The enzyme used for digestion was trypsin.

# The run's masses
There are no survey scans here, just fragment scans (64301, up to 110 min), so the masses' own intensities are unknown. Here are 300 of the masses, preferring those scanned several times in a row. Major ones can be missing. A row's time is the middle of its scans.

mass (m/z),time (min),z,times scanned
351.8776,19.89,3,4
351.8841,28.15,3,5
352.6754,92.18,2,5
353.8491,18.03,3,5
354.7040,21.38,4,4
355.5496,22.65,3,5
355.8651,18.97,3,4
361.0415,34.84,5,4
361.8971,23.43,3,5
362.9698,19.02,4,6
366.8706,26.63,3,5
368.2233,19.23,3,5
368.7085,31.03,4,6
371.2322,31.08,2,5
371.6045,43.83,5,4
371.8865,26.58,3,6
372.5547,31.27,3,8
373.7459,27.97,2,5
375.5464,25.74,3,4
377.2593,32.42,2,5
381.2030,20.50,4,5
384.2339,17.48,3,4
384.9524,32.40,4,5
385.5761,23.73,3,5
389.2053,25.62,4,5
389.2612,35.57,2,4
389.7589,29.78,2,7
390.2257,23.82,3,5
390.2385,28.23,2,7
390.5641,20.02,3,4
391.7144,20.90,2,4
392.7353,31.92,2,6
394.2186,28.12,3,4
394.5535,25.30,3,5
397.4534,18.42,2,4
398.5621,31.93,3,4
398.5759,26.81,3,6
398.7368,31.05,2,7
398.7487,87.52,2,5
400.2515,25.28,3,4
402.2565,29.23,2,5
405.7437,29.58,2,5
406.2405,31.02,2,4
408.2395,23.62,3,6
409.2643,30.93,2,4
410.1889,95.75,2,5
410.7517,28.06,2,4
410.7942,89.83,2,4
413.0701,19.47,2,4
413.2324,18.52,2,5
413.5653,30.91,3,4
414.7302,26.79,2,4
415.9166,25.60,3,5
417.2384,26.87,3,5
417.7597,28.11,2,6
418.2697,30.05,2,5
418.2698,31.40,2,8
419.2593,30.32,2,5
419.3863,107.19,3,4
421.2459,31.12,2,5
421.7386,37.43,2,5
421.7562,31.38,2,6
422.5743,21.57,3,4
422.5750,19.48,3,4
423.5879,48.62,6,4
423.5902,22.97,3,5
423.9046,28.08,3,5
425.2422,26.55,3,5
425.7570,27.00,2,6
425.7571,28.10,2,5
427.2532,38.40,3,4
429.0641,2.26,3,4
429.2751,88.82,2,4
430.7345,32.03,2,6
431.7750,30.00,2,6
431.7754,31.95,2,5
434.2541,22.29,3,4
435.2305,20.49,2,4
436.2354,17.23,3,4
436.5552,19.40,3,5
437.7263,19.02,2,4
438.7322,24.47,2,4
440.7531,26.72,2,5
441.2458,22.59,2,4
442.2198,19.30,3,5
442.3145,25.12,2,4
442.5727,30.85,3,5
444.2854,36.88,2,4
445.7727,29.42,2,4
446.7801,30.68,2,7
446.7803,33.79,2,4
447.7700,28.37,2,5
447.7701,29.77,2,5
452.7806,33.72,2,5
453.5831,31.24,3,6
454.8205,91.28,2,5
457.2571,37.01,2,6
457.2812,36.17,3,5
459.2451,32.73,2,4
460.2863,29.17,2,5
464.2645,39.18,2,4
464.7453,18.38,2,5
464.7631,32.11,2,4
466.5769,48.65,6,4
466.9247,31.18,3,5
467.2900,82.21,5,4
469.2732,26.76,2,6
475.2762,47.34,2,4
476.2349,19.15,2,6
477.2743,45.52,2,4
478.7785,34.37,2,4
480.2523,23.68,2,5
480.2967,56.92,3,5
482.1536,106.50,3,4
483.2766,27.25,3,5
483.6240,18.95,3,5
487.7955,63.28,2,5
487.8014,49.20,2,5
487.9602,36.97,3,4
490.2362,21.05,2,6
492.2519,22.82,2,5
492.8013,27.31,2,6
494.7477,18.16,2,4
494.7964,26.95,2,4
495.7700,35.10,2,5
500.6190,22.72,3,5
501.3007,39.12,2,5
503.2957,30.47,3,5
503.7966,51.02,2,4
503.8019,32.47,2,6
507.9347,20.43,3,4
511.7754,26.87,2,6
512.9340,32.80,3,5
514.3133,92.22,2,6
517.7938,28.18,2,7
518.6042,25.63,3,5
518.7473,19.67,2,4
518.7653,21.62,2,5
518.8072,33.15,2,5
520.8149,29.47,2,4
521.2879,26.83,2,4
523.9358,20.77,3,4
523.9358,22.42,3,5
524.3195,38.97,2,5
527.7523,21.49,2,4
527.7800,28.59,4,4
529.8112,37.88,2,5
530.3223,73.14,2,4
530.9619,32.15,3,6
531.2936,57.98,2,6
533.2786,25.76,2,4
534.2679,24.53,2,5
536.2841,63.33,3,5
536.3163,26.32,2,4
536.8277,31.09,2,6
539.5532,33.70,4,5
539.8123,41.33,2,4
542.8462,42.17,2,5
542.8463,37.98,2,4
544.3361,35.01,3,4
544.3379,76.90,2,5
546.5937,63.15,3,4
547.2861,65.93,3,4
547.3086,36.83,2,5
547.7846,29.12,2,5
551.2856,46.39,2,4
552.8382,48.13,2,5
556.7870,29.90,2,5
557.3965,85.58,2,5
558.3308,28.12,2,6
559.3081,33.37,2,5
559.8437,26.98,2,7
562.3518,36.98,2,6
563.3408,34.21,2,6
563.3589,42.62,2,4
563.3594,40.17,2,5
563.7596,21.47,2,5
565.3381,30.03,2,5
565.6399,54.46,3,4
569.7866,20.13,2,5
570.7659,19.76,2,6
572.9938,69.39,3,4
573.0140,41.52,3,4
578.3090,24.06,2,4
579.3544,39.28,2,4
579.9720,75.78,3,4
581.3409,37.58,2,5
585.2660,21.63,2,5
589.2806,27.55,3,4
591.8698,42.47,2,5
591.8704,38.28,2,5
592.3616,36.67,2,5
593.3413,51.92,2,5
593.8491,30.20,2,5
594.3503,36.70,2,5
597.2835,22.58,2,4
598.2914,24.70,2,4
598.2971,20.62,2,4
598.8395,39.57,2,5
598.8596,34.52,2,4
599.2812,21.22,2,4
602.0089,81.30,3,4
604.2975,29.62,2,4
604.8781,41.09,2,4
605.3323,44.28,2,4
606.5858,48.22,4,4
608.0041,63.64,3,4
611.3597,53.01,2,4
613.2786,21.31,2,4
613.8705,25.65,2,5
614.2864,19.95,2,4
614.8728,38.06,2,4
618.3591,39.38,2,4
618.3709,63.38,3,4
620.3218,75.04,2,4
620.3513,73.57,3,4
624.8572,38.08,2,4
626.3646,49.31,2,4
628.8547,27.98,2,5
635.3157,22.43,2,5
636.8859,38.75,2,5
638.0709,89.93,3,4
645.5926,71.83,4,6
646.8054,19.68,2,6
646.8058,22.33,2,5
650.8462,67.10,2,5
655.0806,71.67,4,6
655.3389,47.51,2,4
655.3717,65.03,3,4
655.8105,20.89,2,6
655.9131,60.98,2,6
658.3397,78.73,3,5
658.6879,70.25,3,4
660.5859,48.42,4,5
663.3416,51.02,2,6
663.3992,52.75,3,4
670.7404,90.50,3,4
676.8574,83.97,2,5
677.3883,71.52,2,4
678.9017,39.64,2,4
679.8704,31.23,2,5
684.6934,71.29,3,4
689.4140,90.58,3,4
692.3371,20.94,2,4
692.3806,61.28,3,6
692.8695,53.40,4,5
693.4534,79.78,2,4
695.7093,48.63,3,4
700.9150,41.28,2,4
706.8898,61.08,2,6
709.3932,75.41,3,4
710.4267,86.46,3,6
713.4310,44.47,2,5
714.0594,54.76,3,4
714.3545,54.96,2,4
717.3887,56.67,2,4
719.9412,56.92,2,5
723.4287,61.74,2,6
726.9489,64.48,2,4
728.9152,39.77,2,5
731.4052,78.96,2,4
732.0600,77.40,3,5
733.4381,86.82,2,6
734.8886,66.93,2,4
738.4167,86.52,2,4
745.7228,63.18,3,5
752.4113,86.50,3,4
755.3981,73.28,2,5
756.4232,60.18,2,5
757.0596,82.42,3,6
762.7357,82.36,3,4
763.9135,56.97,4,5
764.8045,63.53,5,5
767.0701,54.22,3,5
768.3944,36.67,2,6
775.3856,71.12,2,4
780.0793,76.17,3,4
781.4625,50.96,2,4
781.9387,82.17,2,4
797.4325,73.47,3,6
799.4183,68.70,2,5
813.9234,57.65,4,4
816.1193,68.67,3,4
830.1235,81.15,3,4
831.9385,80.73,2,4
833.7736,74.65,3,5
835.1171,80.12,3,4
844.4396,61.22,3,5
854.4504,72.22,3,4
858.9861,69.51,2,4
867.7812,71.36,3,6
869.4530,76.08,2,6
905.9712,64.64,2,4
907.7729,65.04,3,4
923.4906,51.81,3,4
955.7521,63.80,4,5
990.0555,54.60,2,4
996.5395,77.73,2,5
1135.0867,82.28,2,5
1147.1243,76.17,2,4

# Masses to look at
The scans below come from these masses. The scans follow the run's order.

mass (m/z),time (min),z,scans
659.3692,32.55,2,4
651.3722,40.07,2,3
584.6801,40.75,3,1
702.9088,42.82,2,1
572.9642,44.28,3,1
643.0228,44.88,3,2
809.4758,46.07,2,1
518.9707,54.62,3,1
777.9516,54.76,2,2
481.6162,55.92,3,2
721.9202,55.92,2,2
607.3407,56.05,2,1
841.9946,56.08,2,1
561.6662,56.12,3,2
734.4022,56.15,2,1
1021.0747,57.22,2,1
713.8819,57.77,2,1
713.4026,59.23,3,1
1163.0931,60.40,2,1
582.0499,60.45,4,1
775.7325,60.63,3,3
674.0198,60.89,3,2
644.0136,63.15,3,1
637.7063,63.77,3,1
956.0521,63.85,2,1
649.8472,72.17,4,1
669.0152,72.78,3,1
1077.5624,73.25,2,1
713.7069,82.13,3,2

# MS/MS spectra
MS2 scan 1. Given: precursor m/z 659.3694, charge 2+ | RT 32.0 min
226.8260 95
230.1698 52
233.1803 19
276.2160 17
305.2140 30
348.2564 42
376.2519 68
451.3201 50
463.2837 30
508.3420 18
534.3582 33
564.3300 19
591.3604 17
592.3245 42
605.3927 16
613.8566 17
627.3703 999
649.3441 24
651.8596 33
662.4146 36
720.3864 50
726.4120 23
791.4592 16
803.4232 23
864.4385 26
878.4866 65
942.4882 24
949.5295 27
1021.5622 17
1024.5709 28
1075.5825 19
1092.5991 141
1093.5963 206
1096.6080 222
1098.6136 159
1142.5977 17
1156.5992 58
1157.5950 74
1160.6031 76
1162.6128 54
Ions assigned: 305.2140 (cleaved tag), 348.2564 (a1), 376.2519 (b1), 451.3201 (y1), 463.2837 (b2), 534.3582 (y2-CH4SO), 564.3300 (a3), 592.3245 (b3), 605.3927 (y3-CH4SO), 627.3703 (prec-CH4SO(2+)), 649.3441 (b4), 662.4146 (y4-CH4SO), 720.3864 (b5), 726.4120 (y4), 791.4592 (y5-CH4SO), 803.4232 (b6-CH4SO), 878.4866 (y6-CH4SO), 942.4882 (y6)
Peptide candidates: {"[+304.2071]-ASEGAM[+15.9949]K[+304.2071]": "probable"}

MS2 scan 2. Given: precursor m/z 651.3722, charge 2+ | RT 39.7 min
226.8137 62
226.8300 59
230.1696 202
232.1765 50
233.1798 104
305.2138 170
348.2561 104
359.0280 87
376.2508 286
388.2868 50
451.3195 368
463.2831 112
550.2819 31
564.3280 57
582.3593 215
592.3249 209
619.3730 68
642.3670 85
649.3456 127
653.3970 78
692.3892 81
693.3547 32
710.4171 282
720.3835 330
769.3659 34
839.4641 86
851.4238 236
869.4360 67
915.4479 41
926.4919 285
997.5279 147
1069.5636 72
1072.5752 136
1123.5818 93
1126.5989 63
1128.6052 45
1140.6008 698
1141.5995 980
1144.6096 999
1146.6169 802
Relative to scan 1, this peptide measures about 15.99 Da lighter. Recurring here: scan 1's b1, b2, b3, b4, b5 and y1. Moved by the same mass: that scan's y4 to 710.4171, y6 to 926.4919.
Ions assigned: 305.2138 (cleaved tag), 348.2561 (a1), 376.2508 (b1), 451.3195 (y1), 463.2831 (b2), 564.3280 (a3), 582.3593 (y2), 592.3249 (b3), 642.3670 (prec-H2O(2+)), 649.3456 (b4), 653.3970 (y3), 692.3892 (a5), 710.4171 (y4), 720.3835 (b5), 839.4641 (y5), 851.4238 (b6), 926.4919 (y6)
Peptide candidates: {"[+304.2071]-ASEGAMK[+304.2071]": "secure"}

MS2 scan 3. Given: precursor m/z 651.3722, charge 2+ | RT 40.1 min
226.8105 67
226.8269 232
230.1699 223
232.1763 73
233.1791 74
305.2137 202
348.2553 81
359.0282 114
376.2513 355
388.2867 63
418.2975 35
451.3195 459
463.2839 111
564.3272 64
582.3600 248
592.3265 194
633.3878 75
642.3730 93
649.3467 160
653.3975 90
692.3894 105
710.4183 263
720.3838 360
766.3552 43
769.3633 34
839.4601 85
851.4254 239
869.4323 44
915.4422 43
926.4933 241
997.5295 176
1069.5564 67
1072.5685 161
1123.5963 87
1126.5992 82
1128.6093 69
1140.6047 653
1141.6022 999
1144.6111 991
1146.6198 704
The same precursor as scan 2 and at about the same time. The peaks in common include scan 2's b5, b6, y1, y2, y3, y4, y5 and y6.
Ions assigned: 305.2137 (cleaved tag), 348.2553 (a1), 376.2513 (b1), 451.3195 (y1), 463.2839 (b2), 564.3272 (a3), 582.3600 (y2), 592.3265 (b3), 642.3730 (prec-H2O(2+)), 649.3467 (b4), 653.3975 (y3), 692.3894 (a5), 710.4183 (y4), 720.3838 (b5), 839.4601 (y5), 851.4254 (b6), 926.4933 (y6)
Peptide candidates: {"[+304.2071]-ASEGAMK[+304.2071]": "secure"}

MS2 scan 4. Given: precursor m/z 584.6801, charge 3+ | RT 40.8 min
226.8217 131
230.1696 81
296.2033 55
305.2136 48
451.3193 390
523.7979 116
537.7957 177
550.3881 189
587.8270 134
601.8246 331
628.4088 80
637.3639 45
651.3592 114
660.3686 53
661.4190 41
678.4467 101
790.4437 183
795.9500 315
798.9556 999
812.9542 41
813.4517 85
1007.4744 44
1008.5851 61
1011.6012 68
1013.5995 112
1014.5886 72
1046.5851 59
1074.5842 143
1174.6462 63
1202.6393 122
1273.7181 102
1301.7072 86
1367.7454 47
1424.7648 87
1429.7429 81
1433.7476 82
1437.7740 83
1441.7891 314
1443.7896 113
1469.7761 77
Ions assigned: 305.2136 (cleaved tag), 451.3193 (y1), 537.7957 (b7(2+)), 550.3881 (y2), 601.8246 (b8(2+)), 628.4088 (b3-NH3), 651.3592 (b9(2+)), 661.4190 (y3-NH3), 678.4467 (y3), 1046.5851 (a7), 1074.5842 (b7), 1174.6462 (a8), 1202.6393 (b8), 1273.7181 (a9), 1301.7072 (b9)
Peptide candidates: {"[+304.2071]-RALENGEQVK[+304.2071]": "probable"}

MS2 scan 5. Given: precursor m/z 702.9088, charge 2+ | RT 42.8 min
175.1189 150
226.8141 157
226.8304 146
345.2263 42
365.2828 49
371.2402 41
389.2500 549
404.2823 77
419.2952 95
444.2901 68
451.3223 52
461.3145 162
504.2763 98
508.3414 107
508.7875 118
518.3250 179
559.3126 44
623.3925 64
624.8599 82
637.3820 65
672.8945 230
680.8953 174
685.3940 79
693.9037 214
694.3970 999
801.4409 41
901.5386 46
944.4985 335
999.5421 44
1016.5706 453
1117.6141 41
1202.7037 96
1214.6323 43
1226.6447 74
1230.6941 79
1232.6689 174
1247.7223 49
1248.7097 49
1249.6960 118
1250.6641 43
Ions assigned: 175.1189 (y1), 371.2402 (y3-H2O), 389.2500 (y3), 461.3145 (b1), 504.2763 (y4), 508.7875 (b6(2+)), 559.3126 (b7(2+)), 693.9037 (prec-H2O(2+)), 694.3970 (prec-NH3(2+)), 901.5386 (b5), 944.4985 (y8), 999.5421 (b6-NH3), 1016.5706 (b6), 1117.6141 (b7), 1202.7037 (a8), 1230.6941 (b8)
Peptide candidates: {"[+304.2071]-RPLTEDTLR": "probable"}

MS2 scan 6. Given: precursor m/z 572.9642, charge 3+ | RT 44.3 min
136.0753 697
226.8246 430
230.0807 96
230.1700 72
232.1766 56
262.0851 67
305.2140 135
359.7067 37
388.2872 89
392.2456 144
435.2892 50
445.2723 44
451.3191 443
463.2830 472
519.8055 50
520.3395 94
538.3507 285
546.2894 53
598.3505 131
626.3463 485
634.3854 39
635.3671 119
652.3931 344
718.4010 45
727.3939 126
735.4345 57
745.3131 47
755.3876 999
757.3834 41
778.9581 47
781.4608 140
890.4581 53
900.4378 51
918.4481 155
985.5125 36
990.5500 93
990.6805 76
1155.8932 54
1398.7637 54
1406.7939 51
Ions assigned: 136.0753 (Imm-Y), 262.0851 (internal M[+15.9949]N), 305.2140 (cleaved tag), 392.2456 (b1), 435.2892 (a2), 445.2723 (b2-H2O), 451.3191 (y1), 463.2830 (b2), 520.3395 (y2-H2O), 538.3507 (y2), 598.3505 (a3), 626.3463 (b3), 634.3854 (y3-H2O), 635.3671 (y3-NH3), 652.3931 (y3), 727.3939 (a4), 735.4345 (y4-CH4SO), 755.3876 (b4), 890.4581 (a5), 900.4378 (b5-H2O), 918.4481 (b5)
Peptide candidates: {"[+304.2071]-SAYEYM[+15.9949]NSK[+304.2071]": "secure"}

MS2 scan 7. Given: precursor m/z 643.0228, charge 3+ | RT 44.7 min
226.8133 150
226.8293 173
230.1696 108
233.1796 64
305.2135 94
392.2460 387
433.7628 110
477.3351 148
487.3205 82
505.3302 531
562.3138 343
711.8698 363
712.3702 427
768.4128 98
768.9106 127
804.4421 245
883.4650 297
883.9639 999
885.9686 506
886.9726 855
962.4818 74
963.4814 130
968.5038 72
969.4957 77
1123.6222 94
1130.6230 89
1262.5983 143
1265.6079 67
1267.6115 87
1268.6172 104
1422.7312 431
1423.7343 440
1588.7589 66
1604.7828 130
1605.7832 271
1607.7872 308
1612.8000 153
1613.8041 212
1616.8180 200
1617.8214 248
Ions assigned: 305.2135 (cleaved tag), 392.2460 (b1), 433.7628 (y4(2+)), 477.3351 (a2), 487.3205 (b2-H2O), 505.3302 (b2), 562.3138 (y6(2+)), 711.8698 (y9(2+)), 712.3702 (y9(2+) M+1), 768.4128 (y10(2+)), 768.9106 (y10(2+) M+1), 804.4421 (b5), 1123.6222 (y6), 1422.7312 (y9), 1423.7343 (y9 M+1)
Peptide candidates: {"[+304.2071]-SIPSDQEMQK[+304.2071]R": "probable"}

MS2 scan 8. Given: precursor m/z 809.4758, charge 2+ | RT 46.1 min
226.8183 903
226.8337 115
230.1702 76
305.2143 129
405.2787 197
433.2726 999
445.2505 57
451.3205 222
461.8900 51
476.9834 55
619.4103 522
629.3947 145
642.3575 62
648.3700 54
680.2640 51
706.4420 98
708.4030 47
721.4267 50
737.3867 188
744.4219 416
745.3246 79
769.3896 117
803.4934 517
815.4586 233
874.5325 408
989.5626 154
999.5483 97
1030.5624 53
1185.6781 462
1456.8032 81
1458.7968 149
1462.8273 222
Ions assigned: 305.2143 (cleaved tag), 405.2787 (a1), 433.2726 (b1), 451.3205 (y1), 619.4103 (y3), 629.3947 (b3), 706.4420 (y4), 744.4219 (b4), 803.4934 (y5), 815.4586 (b5), 874.5325 (y6), 989.5626 (y7), 999.5483 (b7), 1185.6781 (y9)
Peptide candidates: {"[+304.2071]-QPVDAPSPAK[+304.2071]": "secure"}

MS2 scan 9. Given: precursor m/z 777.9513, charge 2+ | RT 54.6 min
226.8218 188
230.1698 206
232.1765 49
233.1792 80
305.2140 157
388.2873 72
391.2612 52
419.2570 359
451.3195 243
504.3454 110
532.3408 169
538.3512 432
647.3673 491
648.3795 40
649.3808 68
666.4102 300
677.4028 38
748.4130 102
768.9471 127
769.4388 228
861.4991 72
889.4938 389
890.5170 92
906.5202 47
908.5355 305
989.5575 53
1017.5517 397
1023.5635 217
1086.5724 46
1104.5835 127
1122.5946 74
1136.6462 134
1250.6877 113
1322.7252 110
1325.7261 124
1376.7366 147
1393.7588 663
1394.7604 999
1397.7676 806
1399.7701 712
Ions assigned: 305.2140 (cleaved tag), 391.2612 (a1), 419.2570 (b1), 451.3195 (y1), 504.3454 (a2), 532.3408 (b2), 538.3512 (y2), 647.3673 (b3), 649.3808 (y3-NH3), 666.4102 (y3), 768.9471 (prec-H2O(2+)), 769.4388 (prec-NH3(2+)), 861.4991 (a5), 889.4938 (b5), 890.5170 (y5-H2O), 908.5355 (y5), 989.5575 (a6), 1017.5517 (b6), 1023.5635 (y6), 1086.5724 (b7-H2O), 1104.5835 (b7), 1136.6462 (y7)
Peptide candidates: {"[+304.2071]-NIDELQSK[+304.2071]": "secure"}

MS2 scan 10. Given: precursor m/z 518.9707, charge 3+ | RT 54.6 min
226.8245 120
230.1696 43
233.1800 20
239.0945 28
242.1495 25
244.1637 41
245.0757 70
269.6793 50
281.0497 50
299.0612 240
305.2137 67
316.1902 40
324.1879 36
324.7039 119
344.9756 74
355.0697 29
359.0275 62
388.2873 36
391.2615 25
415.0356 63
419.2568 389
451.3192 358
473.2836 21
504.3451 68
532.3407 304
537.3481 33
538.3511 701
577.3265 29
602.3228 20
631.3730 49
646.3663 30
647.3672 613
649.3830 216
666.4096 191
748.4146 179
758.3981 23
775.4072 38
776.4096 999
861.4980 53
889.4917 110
The same neutral mass as scan 9, at another charge and at about the same time. Shared peaks include that scan's b1, b2, b3, b5, y1, y2 and y3.
Ions assigned: 242.1495 (internal LQ), 245.0757 (internal DE), 269.6793 (y2(2+)), 305.2137 (cleaved tag), 324.7039 (y3-H2O(2+)), 391.2615 (a1), 419.2568 (b1), 451.3192 (y1), 504.3451 (a2), 532.3407 (b2), 538.3511 (y2), 647.3672 (b3), 649.3830 (y3-NH3), 666.4096 (y3), 748.4146 (a4), 758.3981 (b4-H2O), 776.4096 (b4), 861.4980 (a5), 889.4917 (b5)
Peptide candidates: {"[+304.2071]-NIDELQSK[+304.2071]": "secure"}

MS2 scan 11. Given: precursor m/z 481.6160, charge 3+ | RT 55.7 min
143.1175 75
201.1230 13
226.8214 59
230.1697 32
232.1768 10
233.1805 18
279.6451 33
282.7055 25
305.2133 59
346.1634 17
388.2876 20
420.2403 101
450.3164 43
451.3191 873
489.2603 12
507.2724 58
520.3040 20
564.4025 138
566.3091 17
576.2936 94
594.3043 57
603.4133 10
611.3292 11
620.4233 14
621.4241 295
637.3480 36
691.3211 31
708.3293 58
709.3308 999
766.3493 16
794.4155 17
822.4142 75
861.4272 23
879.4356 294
Ions assigned: 282.7055 (y2(2+)), 305.2133 (cleaved tag), 420.2403 (b1), 451.3191 (y1), 489.2603 (b2-H2O), 507.2724 (b2), 564.4025 (y2), 566.3091 (a3), 576.2936 (b3-H2O), 594.3043 (b3), 603.4133 (y3-H2O), 621.4241 (y3), 691.3211 (b4-H2O), 709.3308 (b4), 794.4155 (a5), 822.4142 (b5), 861.4272 (b6-H2O), 879.4356 (b6)
Peptide candidates: {"[+304.2071]-DSSDLGLK[+304.2071]": "secure"}

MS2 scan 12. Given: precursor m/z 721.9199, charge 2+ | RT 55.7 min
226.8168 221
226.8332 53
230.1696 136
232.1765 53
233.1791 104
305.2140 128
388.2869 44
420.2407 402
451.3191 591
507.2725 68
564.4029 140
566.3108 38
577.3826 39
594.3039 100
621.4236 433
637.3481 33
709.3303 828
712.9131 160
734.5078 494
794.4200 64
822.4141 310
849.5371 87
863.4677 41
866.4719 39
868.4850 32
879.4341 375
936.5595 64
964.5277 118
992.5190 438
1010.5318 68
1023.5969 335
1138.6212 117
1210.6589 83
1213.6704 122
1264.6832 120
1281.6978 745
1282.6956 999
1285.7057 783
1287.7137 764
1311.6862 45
The same neutral mass as scan 11, in a different charge state and at about the same time. Shared peaks include that scan's b2, b3, b4, b5, b6, y1, y2 and y3.
Ions assigned: 305.2140 (cleaved tag), 420.2407 (b1), 451.3191 (y1), 507.2725 (b2), 564.4029 (y2), 566.3108 (a3), 594.3039 (b3), 621.4236 (y3), 709.3303 (b4), 712.9131 (prec-H2O(2+)), 734.5078 (y4), 794.4200 (a5), 822.4141 (b5), 849.5371 (y5), 879.4341 (b6), 936.5595 (y6), 964.5277 (a7), 992.5190 (b7), 1023.5969 (y7)
Peptide candidates: {"[+304.2071]-DSSDLGLK[+304.2071]": "secure"}

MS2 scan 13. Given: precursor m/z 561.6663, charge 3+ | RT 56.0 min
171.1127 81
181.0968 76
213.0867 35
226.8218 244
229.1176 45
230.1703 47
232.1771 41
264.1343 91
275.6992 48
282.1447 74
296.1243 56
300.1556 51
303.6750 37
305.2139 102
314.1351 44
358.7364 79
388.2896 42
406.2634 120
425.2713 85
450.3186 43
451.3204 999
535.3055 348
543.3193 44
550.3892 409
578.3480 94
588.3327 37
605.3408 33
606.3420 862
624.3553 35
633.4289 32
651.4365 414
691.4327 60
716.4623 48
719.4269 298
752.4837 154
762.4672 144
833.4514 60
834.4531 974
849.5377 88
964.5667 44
Ions assigned: 213.0867 (internal DP), 229.1176 (internal ID), 275.6992 (y2(2+)), 296.1243 (internal DPT-H2O), 300.1556 (internal AID), 305.2139 (cleaved tag), 314.1351 (internal DPT), 406.2634 (b1), 425.2713 (y5(2+)), 451.3204 (y1), 535.3055 (b2), 550.3892 (y2), 578.3480 (a3), 588.3327 (b3-H2O), 606.3420 (b3), 633.4289 (y3-H2O), 651.4365 (y3), 691.4327 (a4), 719.4269 (b4), 752.4837 (y4), 834.4531 (b5), 849.5377 (y5), 964.5667 (y6)
Peptide candidates: {"[+304.2071]-TEAIDPTTVK[+304.2071]": "secure"}

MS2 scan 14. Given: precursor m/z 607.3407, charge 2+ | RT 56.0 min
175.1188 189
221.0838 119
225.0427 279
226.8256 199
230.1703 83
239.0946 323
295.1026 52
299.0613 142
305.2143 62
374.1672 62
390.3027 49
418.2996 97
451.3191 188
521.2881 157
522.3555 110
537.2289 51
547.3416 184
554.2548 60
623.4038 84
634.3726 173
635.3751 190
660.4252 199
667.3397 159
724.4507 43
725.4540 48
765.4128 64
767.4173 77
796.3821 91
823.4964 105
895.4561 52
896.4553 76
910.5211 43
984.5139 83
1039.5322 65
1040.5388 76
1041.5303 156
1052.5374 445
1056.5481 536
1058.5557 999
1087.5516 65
Ions assigned: 175.1188 (y1), 305.2143 (cleaved tag), 374.1672 (y3-NH3), 390.3027 (a1), 418.2996 (b1), 537.2289 (y4-NH3), 547.3416 (b2), 554.2548 (y4), 660.4252 (b3), 667.3397 (y5), 796.3821 (y6), 823.4964 (b4), 910.5211 (b5)
Peptide candidates: {"[+304.2071]-IEIYSER": "secure"}
Likely co-fragmented peptide: [+304.2071]-SEIMETPTTAK[+304.2071]/3 at m/z 606.01, with 451.3191 (y1), 521.2881 (b2), 522.3555 (y2), 623.4038 (y3), 634.3726 (b3), 724.4507 (y4), 765.4128 (b4)

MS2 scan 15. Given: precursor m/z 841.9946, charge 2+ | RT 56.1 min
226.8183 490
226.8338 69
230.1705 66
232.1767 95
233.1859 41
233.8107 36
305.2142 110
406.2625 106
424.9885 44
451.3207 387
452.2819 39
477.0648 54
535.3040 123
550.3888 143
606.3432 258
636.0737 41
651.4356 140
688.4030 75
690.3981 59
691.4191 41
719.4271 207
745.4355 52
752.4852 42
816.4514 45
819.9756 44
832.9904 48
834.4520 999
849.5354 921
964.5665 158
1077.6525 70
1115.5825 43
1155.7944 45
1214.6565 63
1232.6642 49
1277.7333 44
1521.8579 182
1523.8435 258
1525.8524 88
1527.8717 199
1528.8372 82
The same neutral mass as scan 13, at another charge and at about the same time. The peaks in common include scan 13's b4, b5, y1, y2, y3, y4, y5 and y6.
Ions assigned: 305.2142 (cleaved tag), 406.2625 (b1), 451.3207 (y1), 535.3040 (b2), 550.3888 (y2), 606.3432 (b3), 651.4356 (y3), 719.4271 (b4), 752.4852 (y4), 816.4514 (b5-H2O), 832.9904 (prec-H2O(2+)), 834.4520 (b5), 849.5354 (y5), 964.5665 (y6), 1077.6525 (y7), 1115.5825 (b8-H2O), 1214.6565 (b9-H2O), 1232.6642 (b9), 1277.7333 (y9)
Peptide candidates: {"[+304.2071]-TEAIDPTTVK[+304.2071]": "secure"}

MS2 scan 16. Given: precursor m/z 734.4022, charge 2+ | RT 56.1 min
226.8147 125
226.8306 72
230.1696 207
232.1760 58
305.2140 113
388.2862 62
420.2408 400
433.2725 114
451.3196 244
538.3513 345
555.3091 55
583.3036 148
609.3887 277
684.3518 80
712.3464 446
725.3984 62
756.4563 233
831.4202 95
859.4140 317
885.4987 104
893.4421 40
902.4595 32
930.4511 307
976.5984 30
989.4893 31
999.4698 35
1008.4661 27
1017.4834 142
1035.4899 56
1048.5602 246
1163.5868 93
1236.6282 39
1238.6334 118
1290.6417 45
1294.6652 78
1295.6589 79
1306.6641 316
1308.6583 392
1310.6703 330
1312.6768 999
Ions assigned: 305.2140 (cleaved tag), 420.2408 (b1), 451.3196 (y1), 538.3513 (y2), 555.3091 (a2), 583.3036 (b2), 609.3887 (y3), 684.3518 (a3), 712.3464 (b3), 725.3984 (prec-H2O(2+)), 756.4563 (y4), 831.4202 (a4), 859.4140 (b4), 885.4987 (y5), 902.4595 (a5), 930.4511 (b5), 989.4893 (a6), 999.4698 (b6-H2O), 1017.4834 (b6), 1048.5602 (y6)
Peptide candidates: {"[+304.2071]-DYEFASK[+304.2071]": "secure"}

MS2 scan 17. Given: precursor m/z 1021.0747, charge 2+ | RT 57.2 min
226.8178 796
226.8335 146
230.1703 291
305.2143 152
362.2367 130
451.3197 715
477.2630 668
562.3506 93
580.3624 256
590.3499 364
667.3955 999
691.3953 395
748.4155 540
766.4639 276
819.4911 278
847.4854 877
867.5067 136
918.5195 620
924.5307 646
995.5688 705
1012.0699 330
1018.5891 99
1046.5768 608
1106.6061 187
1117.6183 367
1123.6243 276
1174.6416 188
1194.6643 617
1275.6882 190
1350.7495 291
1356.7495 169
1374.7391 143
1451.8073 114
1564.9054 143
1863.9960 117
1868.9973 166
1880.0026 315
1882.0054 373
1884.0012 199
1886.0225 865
Ions assigned: 305.2143 (cleaved tag), 362.2367 (b1), 451.3197 (y1), 477.2630 (b2), 562.3506 (a3), 580.3624 (y2), 590.3499 (b3), 667.3955 (y3), 691.3953 (b4), 748.4155 (b5), 766.4639 (y4), 819.4911 (a6), 847.4854 (b6), 867.5067 (y5), 918.5195 (b7), 924.5307 (y6), 995.5688 (y7), 1012.0699 (prec-H2O(2+)), 1018.5891 (a8), 1046.5768 (b8), 1106.6061 (y8-NH3), 1117.6183 (b9), 1123.6243 (y8), 1174.6416 (b10), 1194.6643 (y9), 1275.6882 (b11), 1350.7495 (y11), 1356.7495 (b12-H2O), 1451.8073 (y12)
Peptide candidates: {"[+304.2071]-GDLTGVAQAGTVSEK[+304.2071]": "secure"}

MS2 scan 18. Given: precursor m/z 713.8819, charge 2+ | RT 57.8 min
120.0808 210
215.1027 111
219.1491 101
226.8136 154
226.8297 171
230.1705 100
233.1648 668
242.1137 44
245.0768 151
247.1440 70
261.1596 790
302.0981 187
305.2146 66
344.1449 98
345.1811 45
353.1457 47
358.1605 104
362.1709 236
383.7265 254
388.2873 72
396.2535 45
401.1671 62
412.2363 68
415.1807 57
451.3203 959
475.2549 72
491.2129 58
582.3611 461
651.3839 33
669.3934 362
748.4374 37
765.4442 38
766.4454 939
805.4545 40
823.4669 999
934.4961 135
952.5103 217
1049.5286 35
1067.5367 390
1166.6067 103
Ions assigned: 120.0808 (Imm-F), 215.1027 (internal VD), 219.1491 (internal FV-CO), 233.1648 (a2), 242.1137 (internal GPS), 245.0768 (internal DE), 247.1440 (internal FV), 261.1596 (b2), 302.0981 (internal DEG), 305.2146 (cleaved tag), 344.1449 (internal VDE), 362.1709 (internal FVD), 401.1671 (internal VDEG), 412.2363 (y5(2+)), 451.3203 (y1), 475.2549 (b4), 491.2129 (internal FVDE), 582.3611 (y2), 651.3839 (y3-H2O), 669.3934 (y3), 748.4374 (y4-H2O), 766.4454 (y4), 805.4545 (y5-H2O), 823.4669 (y5), 934.4961 (y6-H2O), 952.5103 (y6), 1049.5286 (y7-H2O), 1067.5367 (y7), 1166.6067 (y8)
Peptide candidates: {"IFVDEGPSMK[+304.2071]": "secure"}

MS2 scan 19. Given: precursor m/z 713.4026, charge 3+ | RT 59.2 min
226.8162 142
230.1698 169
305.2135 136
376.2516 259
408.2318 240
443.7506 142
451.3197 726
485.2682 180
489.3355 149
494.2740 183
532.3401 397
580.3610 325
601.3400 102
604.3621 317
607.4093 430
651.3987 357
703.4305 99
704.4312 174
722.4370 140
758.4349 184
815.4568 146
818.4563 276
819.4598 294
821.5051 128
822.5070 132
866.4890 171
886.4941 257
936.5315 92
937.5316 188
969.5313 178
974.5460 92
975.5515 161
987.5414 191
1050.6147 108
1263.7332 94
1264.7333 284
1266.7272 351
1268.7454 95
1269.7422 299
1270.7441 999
Ions assigned: 305.2135 (cleaved tag), 451.3197 (y1), 532.3401 (b2), 580.3610 (y2), 651.3987 (y3), 758.4349 (b4), 815.4568 (b5), 866.4890 (y5), 886.4941 (b6), 937.5316 (y6), 969.5313 (b7-H2O), 987.5414 (b7)
Peptide candidates: {"[+304.2071]-NLPEGATLTASQAEK[+304.2071]": "secure"}

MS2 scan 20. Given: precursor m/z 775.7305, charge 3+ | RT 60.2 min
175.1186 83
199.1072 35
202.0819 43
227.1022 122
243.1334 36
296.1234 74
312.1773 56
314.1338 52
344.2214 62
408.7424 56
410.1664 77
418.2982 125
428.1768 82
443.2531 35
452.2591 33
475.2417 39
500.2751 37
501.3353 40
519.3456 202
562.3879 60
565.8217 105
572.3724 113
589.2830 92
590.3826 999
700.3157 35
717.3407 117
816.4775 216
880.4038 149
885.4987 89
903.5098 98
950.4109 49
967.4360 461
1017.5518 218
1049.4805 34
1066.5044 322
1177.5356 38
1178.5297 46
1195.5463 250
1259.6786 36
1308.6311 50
Ions assigned: 175.1186 (y1), 199.1072 (internal PE-CO), 202.0819 (internal SN), 227.1022 (internal PE), 243.1334 (internal LE), 296.1234 (internal PES-H2O), 312.1773 (y2), 314.1338 (internal PES), 418.2982 (b1), 428.1768 (internal PESN), 475.2417 (y3), 501.3353 (b2-H2O), 519.3456 (b2), 562.3879 (a3), 572.3724 (b3-H2O), 589.2830 (y4), 590.3826 (b3), 700.3157 (y5-NH3), 717.3407 (y5), 816.4775 (b5), 880.4038 (y6), 885.4987 (b6-H2O), 903.5098 (b6), 950.4109 (y7-NH3), 967.4360 (y7), 1017.5518 (b7), 1049.4805 (y8-NH3), 1066.5044 (y8), 1177.5356 (y9-H2O), 1178.5297 (y9-NH3), 1195.5463 (y9), 1259.6786 (b9), 1308.6311 (y10)
Peptide candidates: {"[+304.2071]-LTAPESNLEVSYQNYHR": "secure"}

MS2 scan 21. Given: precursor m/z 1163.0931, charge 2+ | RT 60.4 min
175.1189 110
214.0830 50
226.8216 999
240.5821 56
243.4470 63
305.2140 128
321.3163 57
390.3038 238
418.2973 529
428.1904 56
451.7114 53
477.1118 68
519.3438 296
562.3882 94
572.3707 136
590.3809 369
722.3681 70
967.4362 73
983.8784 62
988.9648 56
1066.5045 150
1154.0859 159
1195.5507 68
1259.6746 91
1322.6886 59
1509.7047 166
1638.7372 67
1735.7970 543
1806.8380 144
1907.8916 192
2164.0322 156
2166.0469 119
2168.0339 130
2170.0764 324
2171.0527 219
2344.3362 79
The same neutral mass as scan 20, at another charge and at about the same time. Recurring here: that scan's b1, b2, b3, b9, y1, y7, y8 and y9.
Ions assigned: 175.1189 (y1), 305.2140 (cleaved tag), 390.3038 (a1), 418.2973 (b1), 519.3438 (b2), 562.3882 (a3), 572.3707 (b3-H2O), 590.3809 (b3), 967.4362 (y7), 1066.5045 (y8), 1154.0859 (prec-H2O(2+)), 1195.5507 (y9), 1259.6746 (b9), 1509.7047 (y12), 1638.7372 (y13), 1735.7970 (y14), 1806.8380 (y15), 1907.8916 (y16)
Peptide candidates: {"[+304.2071]-LTAPESNLEVSYQNYHR": "secure"}

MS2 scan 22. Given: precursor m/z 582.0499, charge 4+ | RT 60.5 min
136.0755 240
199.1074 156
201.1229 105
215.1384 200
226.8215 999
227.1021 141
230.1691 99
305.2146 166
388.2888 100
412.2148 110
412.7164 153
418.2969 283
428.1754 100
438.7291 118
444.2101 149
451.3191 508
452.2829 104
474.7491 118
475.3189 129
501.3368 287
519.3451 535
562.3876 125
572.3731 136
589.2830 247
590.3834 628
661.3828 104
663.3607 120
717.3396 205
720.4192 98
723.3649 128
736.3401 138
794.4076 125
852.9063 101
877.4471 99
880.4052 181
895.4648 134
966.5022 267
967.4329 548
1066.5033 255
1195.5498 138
Same neutral mass as scan 20, in a different charge state and at about the same time. Shared peaks include scan 20's b2, b3, y4, y5, y6, y7, y8 and y9.
Ions assigned: 136.0755 (Imm-Y), 199.1074 (internal PE-CO), 227.1021 (internal PE), 305.2146 (cleaved tag), 418.2969 (b1), 428.1754 (internal PESN), 444.2101 (internal ESNL), 501.3368 (b2-H2O), 519.3451 (b2), 562.3876 (a3), 572.3731 (b3-H2O), 589.2830 (y4), 590.3834 (b3), 717.3396 (y5), 880.4052 (y6), 967.4329 (y7), 1066.5033 (y8), 1195.5498 (y9)
Peptide candidates: {"[+304.2071]-LTAPESNLEVSYQNYHR": "secure"}

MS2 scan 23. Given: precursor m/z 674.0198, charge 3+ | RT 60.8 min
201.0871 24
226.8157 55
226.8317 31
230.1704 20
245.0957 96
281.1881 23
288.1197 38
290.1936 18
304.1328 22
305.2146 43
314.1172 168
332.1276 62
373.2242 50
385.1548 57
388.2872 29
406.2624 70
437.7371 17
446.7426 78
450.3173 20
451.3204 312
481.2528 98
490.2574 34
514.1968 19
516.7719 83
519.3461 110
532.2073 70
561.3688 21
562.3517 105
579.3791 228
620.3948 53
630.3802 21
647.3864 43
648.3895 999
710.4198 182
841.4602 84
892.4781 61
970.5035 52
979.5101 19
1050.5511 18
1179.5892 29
Ions assigned: 201.0871 (internal AE), 245.0957 (internal PM[+15.9949]), 288.1197 (internal SAE), 290.1936 (y2(2+)), 305.2146 (cleaved tag), 314.1172 (internal PM[+15.9949]S-H2O), 332.1276 (internal PM[+15.9949]S), 406.2624 (b1), 451.3204 (y1), 519.3461 (b2), 532.2073 (internal PM[+15.9949]SAE), 561.3688 (y2-H2O), 562.3517 (y2-NH3), 579.3791 (y2), 620.3948 (a3), 630.3802 (b3-H2O), 648.3895 (b3), 710.4198 (y3), 841.4602 (y4), 892.4781 (b5), 970.5035 (y5), 979.5101 (b6), 1050.5511 (b7), 1179.5892 (b8)
Peptide candidates: {"[+304.2071]-TLEPM[+15.9949]SAEMMQK[+304.2071]": "secure"}

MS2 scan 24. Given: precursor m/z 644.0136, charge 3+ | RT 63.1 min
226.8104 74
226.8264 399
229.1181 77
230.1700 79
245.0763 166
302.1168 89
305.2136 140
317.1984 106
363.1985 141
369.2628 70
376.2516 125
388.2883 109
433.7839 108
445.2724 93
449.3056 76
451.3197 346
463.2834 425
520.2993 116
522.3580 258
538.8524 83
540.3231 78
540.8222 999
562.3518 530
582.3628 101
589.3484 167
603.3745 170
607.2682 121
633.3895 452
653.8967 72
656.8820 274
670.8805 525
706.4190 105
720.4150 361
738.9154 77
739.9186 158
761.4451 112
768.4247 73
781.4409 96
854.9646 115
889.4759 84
Ions assigned: 305.2136 (cleaved tag), 451.3197 (y1), 582.3628 (y2), 633.3895 (b3), 768.4247 (y4)
Peptide candidates: {"[+304.2071]-SQLPGM[+15.9949]VEDAMK[+304.2071]": "probable"}

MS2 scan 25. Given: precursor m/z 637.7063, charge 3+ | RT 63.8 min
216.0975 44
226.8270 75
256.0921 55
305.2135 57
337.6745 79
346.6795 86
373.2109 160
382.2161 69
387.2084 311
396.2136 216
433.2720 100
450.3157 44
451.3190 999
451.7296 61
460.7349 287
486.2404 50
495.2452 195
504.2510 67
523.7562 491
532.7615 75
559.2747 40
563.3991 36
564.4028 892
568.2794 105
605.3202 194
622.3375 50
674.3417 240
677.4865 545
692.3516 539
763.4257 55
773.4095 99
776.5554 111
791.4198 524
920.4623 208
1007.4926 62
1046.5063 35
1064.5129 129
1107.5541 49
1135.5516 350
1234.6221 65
Ions assigned: 216.0975 (internal SGA), 305.2135 (cleaved tag), 433.2720 (b1), 451.3190 (y1), 564.4028 (y2), 605.3202 (b3), 674.3417 (b4-H2O), 677.4865 (y3), 692.3516 (b4), 763.4257 (a5), 773.4095 (b5-H2O), 776.5554 (y4), 791.4198 (b5), 920.4623 (b6), 1007.4926 (b7), 1046.5063 (b8-H2O), 1064.5129 (b8), 1107.5541 (a9), 1135.5516 (b9), 1234.6221 (b10)
Peptide candidates: {"[+304.2071]-QGDSVESGAVLIK[+304.2071]": "secure"}

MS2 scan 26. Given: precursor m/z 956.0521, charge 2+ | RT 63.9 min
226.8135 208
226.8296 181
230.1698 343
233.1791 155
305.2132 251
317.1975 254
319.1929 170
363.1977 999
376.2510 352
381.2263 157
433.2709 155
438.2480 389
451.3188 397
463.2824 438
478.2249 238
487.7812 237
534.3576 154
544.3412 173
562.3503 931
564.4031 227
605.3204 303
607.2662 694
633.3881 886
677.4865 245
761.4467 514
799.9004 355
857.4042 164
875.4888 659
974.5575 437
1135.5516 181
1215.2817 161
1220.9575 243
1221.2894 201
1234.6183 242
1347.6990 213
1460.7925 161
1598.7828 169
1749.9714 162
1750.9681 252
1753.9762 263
The same neutral mass as scan 25, at another charge and at about the same time. Recurring here: that scan's b1, b3, b9, b10, y1, y2 and y3.
Ions assigned: 305.2132 (cleaved tag), 433.2709 (b1), 451.3188 (y1), 564.4031 (y2), 605.3204 (b3), 677.4865 (y3), 1135.5516 (b9), 1234.6183 (b10), 1347.6990 (b11), 1460.7925 (b12)
Peptide candidates: {"[+304.2071]-QGDSVESGAVLIK[+304.2071]": "secure"}

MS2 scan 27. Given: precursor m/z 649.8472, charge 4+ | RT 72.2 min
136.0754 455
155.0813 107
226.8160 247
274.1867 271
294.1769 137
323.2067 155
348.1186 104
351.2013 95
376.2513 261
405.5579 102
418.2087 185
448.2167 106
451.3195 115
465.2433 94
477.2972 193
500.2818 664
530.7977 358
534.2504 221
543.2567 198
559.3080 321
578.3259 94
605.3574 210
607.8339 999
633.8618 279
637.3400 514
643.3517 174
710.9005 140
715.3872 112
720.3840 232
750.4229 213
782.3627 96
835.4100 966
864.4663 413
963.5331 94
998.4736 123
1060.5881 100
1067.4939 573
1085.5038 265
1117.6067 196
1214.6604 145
Ions assigned: 136.0754 (Imm-Y), 155.0813 (internal PG), 274.1867 (y2), 351.2013 (internal PGPV), 376.2513 (b1), 405.5579 (y11(3+)), 465.2433 (internal PGPVN), 477.2972 (b2), 500.2818 (y4), 530.7977 (y9(2+)), 559.3080 (y10(2+)), 578.3259 (internal PGPVNI), 605.3574 (b3), 607.8339 (y11(2+)), 637.3400 (y5), 643.3517 (y12(2+)), 720.3840 (b4), 750.4229 (y6), 835.4100 (b5), 864.4663 (y7), 963.5331 (y8), 998.4736 (b6), 1060.5881 (y9), 1067.4939 (b7-H2O), 1085.5038 (b7), 1117.6067 (y10), 1214.6604 (y11)
Peptide candidates: {"[+304.2071]-ATQDDYSLLAPGPVNIHPEVR": "secure"}

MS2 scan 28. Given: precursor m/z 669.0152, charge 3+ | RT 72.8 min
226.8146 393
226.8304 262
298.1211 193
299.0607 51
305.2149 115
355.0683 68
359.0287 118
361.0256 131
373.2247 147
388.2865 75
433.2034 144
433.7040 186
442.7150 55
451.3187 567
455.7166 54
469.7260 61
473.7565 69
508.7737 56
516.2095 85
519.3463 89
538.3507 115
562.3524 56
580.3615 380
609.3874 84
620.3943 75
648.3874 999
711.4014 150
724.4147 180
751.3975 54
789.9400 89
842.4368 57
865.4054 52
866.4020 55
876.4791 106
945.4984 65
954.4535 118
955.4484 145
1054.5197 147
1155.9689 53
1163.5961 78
Against scan 23, this peptide measures about 15.01 Da lighter. The peaks in common include that scan's b2, b3 and y1.
Ions assigned: 305.2149 (cleaved tag), 451.3187 (y1), 516.2095 (internal PMSAE), 519.3463 (b2), 562.3524 (y2-H2O), 580.3615 (y2), 620.3943 (a3), 648.3874 (b3), 711.4014 (y3), 842.4368 (y4), 876.4791 (b5), 945.4984 (b6-H2O), 954.4535 (y5-NH3), 1163.5961 (b8)
Peptide candidates: {"[+304.2071]-TLEPMSAEMMQ[+0.9840]K[+304.2071]": "secure"}

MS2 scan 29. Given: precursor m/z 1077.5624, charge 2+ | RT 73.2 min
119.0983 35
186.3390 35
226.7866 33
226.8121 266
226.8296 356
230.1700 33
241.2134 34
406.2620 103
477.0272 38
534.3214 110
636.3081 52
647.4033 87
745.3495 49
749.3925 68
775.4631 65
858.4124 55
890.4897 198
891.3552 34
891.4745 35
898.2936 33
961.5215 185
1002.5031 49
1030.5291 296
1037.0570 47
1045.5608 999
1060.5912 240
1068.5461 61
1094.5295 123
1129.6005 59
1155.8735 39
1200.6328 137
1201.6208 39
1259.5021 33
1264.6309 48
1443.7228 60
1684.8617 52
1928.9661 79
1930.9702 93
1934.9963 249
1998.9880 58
Ions assigned: 406.2620 (b1), 534.3214 (b2), 636.3081 (y5), 647.4033 (b3), 745.3495 (y13-H2O(2+)), 749.3925 (y6), 775.4631 (b4), 890.4897 (b5), 961.5215 (b6), 1030.5291 (y9-CH4SO), 1045.5608 (prec-CH4SO(2+)), 1060.5912 (b7), 1068.5461 (prec-H2O(2+)), 1094.5295 (y9), 1129.6005 (y10-CH4SO), 1200.6328 (y11-CH4SO), 1264.6309 (y11), 1443.7228 (y13-CH4SO), 1684.8617 (y15-CH4SO)
Peptide candidates: {"[+304.2071]-TQLQDAVPM[+15.9949]TLGQEFR": "secure"}

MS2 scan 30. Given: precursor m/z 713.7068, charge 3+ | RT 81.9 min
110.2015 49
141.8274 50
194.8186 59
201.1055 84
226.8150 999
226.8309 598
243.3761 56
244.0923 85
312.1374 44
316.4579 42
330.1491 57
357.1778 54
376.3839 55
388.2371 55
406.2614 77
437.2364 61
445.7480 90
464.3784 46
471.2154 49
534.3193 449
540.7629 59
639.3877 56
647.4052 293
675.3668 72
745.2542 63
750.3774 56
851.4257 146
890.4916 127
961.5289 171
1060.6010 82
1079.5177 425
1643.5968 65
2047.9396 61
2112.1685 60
Relative to scan 29, the neutral mass is about 15.01 Da lighter. Recurring here: scan 29's b1, b2, b3, b5, b6 and b7. Shifted by that mass: scan 29's y9 to 1079.5177.
Ions assigned: 312.1374 (internal PMT-H2O), 330.1491 (internal PMT), 357.1778 (internal LQD), 406.2614 (b1), 534.3193 (b2), 647.4052 (b3), 750.3774 (y6), 851.4257 (y7), 890.4916 (b5), 961.5289 (b6), 1060.6010 (b7), 1079.5177 (y9)
Peptide candidates: {"[+304.2071]-TQLQDAVPMTLGQ[+0.9840]EFR": "probable"}

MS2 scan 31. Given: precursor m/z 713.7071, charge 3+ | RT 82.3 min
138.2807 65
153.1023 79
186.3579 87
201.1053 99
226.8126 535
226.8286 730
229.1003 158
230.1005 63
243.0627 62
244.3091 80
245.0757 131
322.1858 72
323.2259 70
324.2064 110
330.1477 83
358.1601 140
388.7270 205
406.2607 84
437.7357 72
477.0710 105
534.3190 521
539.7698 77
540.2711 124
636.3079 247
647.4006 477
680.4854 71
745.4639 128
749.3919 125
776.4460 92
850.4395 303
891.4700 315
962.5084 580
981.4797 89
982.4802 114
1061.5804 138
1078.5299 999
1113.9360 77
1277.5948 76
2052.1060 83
Same precursor as scan 30 and at about the same time. A modification may sit on another residue here, which would move the fragments between the two sites. Recurring here: scan 30's b1, b2 and b3.
Ions assigned: 201.1053 (internal PM-CO), 229.1003 (internal PM), 245.0757 (internal Q[+0.9840]D), 322.1858 (y2), 330.1477 (internal PMT), 358.1601 (internal LQ[+0.9840]D), 406.2607 (b1), 534.3190 (b2), 539.7698 (y9(2+)), 636.3079 (y5), 647.4006 (b3), 749.3919 (y6), 776.4460 (b4), 850.4395 (y7), 891.4700 (b5), 962.5084 (b6), 981.4797 (y8), 1061.5804 (b7), 1078.5299 (y9)
Peptide candidates: {"[+304.2071]-TQLQ[+0.9840]DAVPMTLGQEFR": "secure"}

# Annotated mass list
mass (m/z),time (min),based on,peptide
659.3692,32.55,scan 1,[+304.2071]-ASEGAM[+15.9949]K[+304.2071]
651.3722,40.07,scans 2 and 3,[+304.2071]-ASEGAMK[+304.2071]
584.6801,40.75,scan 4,[+304.2071]-RALENGEQVK[+304.2071]
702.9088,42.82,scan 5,[+304.2071]-RPLTEDTLR
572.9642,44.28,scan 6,[+304.2071]-SAYEYM[+15.9949]NSK[+304.2071]
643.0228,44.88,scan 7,[+304.2071]-SIPSDQEMQK[+304.2071]R
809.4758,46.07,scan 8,[+304.2071]-QPVDAPSPAK[+304.2071]
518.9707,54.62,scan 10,[+304.2071]-NIDELQSK[+304.2071]
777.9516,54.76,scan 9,[+304.2071]-NIDELQSK[+304.2071]
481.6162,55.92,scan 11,[+304.2071]-DSSDLGLK[+304.2071]
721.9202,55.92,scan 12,[+304.2071]-DSSDLGLK[+304.2071]
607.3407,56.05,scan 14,[+304.2071]-IEIYSER
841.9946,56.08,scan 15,[+304.2071]-TEAIDPTTVK[+304.2071]
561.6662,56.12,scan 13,[+304.2071]-TEAIDPTTVK[+304.2071]
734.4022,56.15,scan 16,[+304.2071]-DYEFASK[+304.2071]
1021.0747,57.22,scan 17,[+304.2071]-GDLTGVAQAGTVSEK[+304.2071]
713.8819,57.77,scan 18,IFVDEGPSMK[+304.2071]
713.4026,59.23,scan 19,[+304.2071]-NLPEGATLTASQAEK[+304.2071]
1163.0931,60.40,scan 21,[+304.2071]-LTAPESNLEVSYQNYHR
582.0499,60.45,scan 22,[+304.2071]-LTAPESNLEVSYQNYHR
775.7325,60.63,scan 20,[+304.2071]-LTAPESNLEVSYQNYHR
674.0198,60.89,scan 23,[+304.2071]-TLEPM[+15.9949]SAEMMQK[+304.2071]
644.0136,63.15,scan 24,[+304.2071]-SQLPGM[+15.9949]VEDAMK[+304.2071]
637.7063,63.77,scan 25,[+304.2071]-QGDSVESGAVLIK[+304.2071]
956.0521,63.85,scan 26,[+304.2071]-QGDSVESGAVLIK[+304.2071]
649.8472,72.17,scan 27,[+304.2071]-ATQDDYSLLAPGPVNIHPEVR
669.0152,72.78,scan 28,[+304.2071]-TLEPMSAEMMQ[+0.9840]K[+304.2071]
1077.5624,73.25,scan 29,[+304.2071]-TQLQDAVPM[+15.9949]TLGQEFR
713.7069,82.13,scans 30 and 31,[+304.2071]-TQLQ[+0.9840]DAVPMTLGQEFR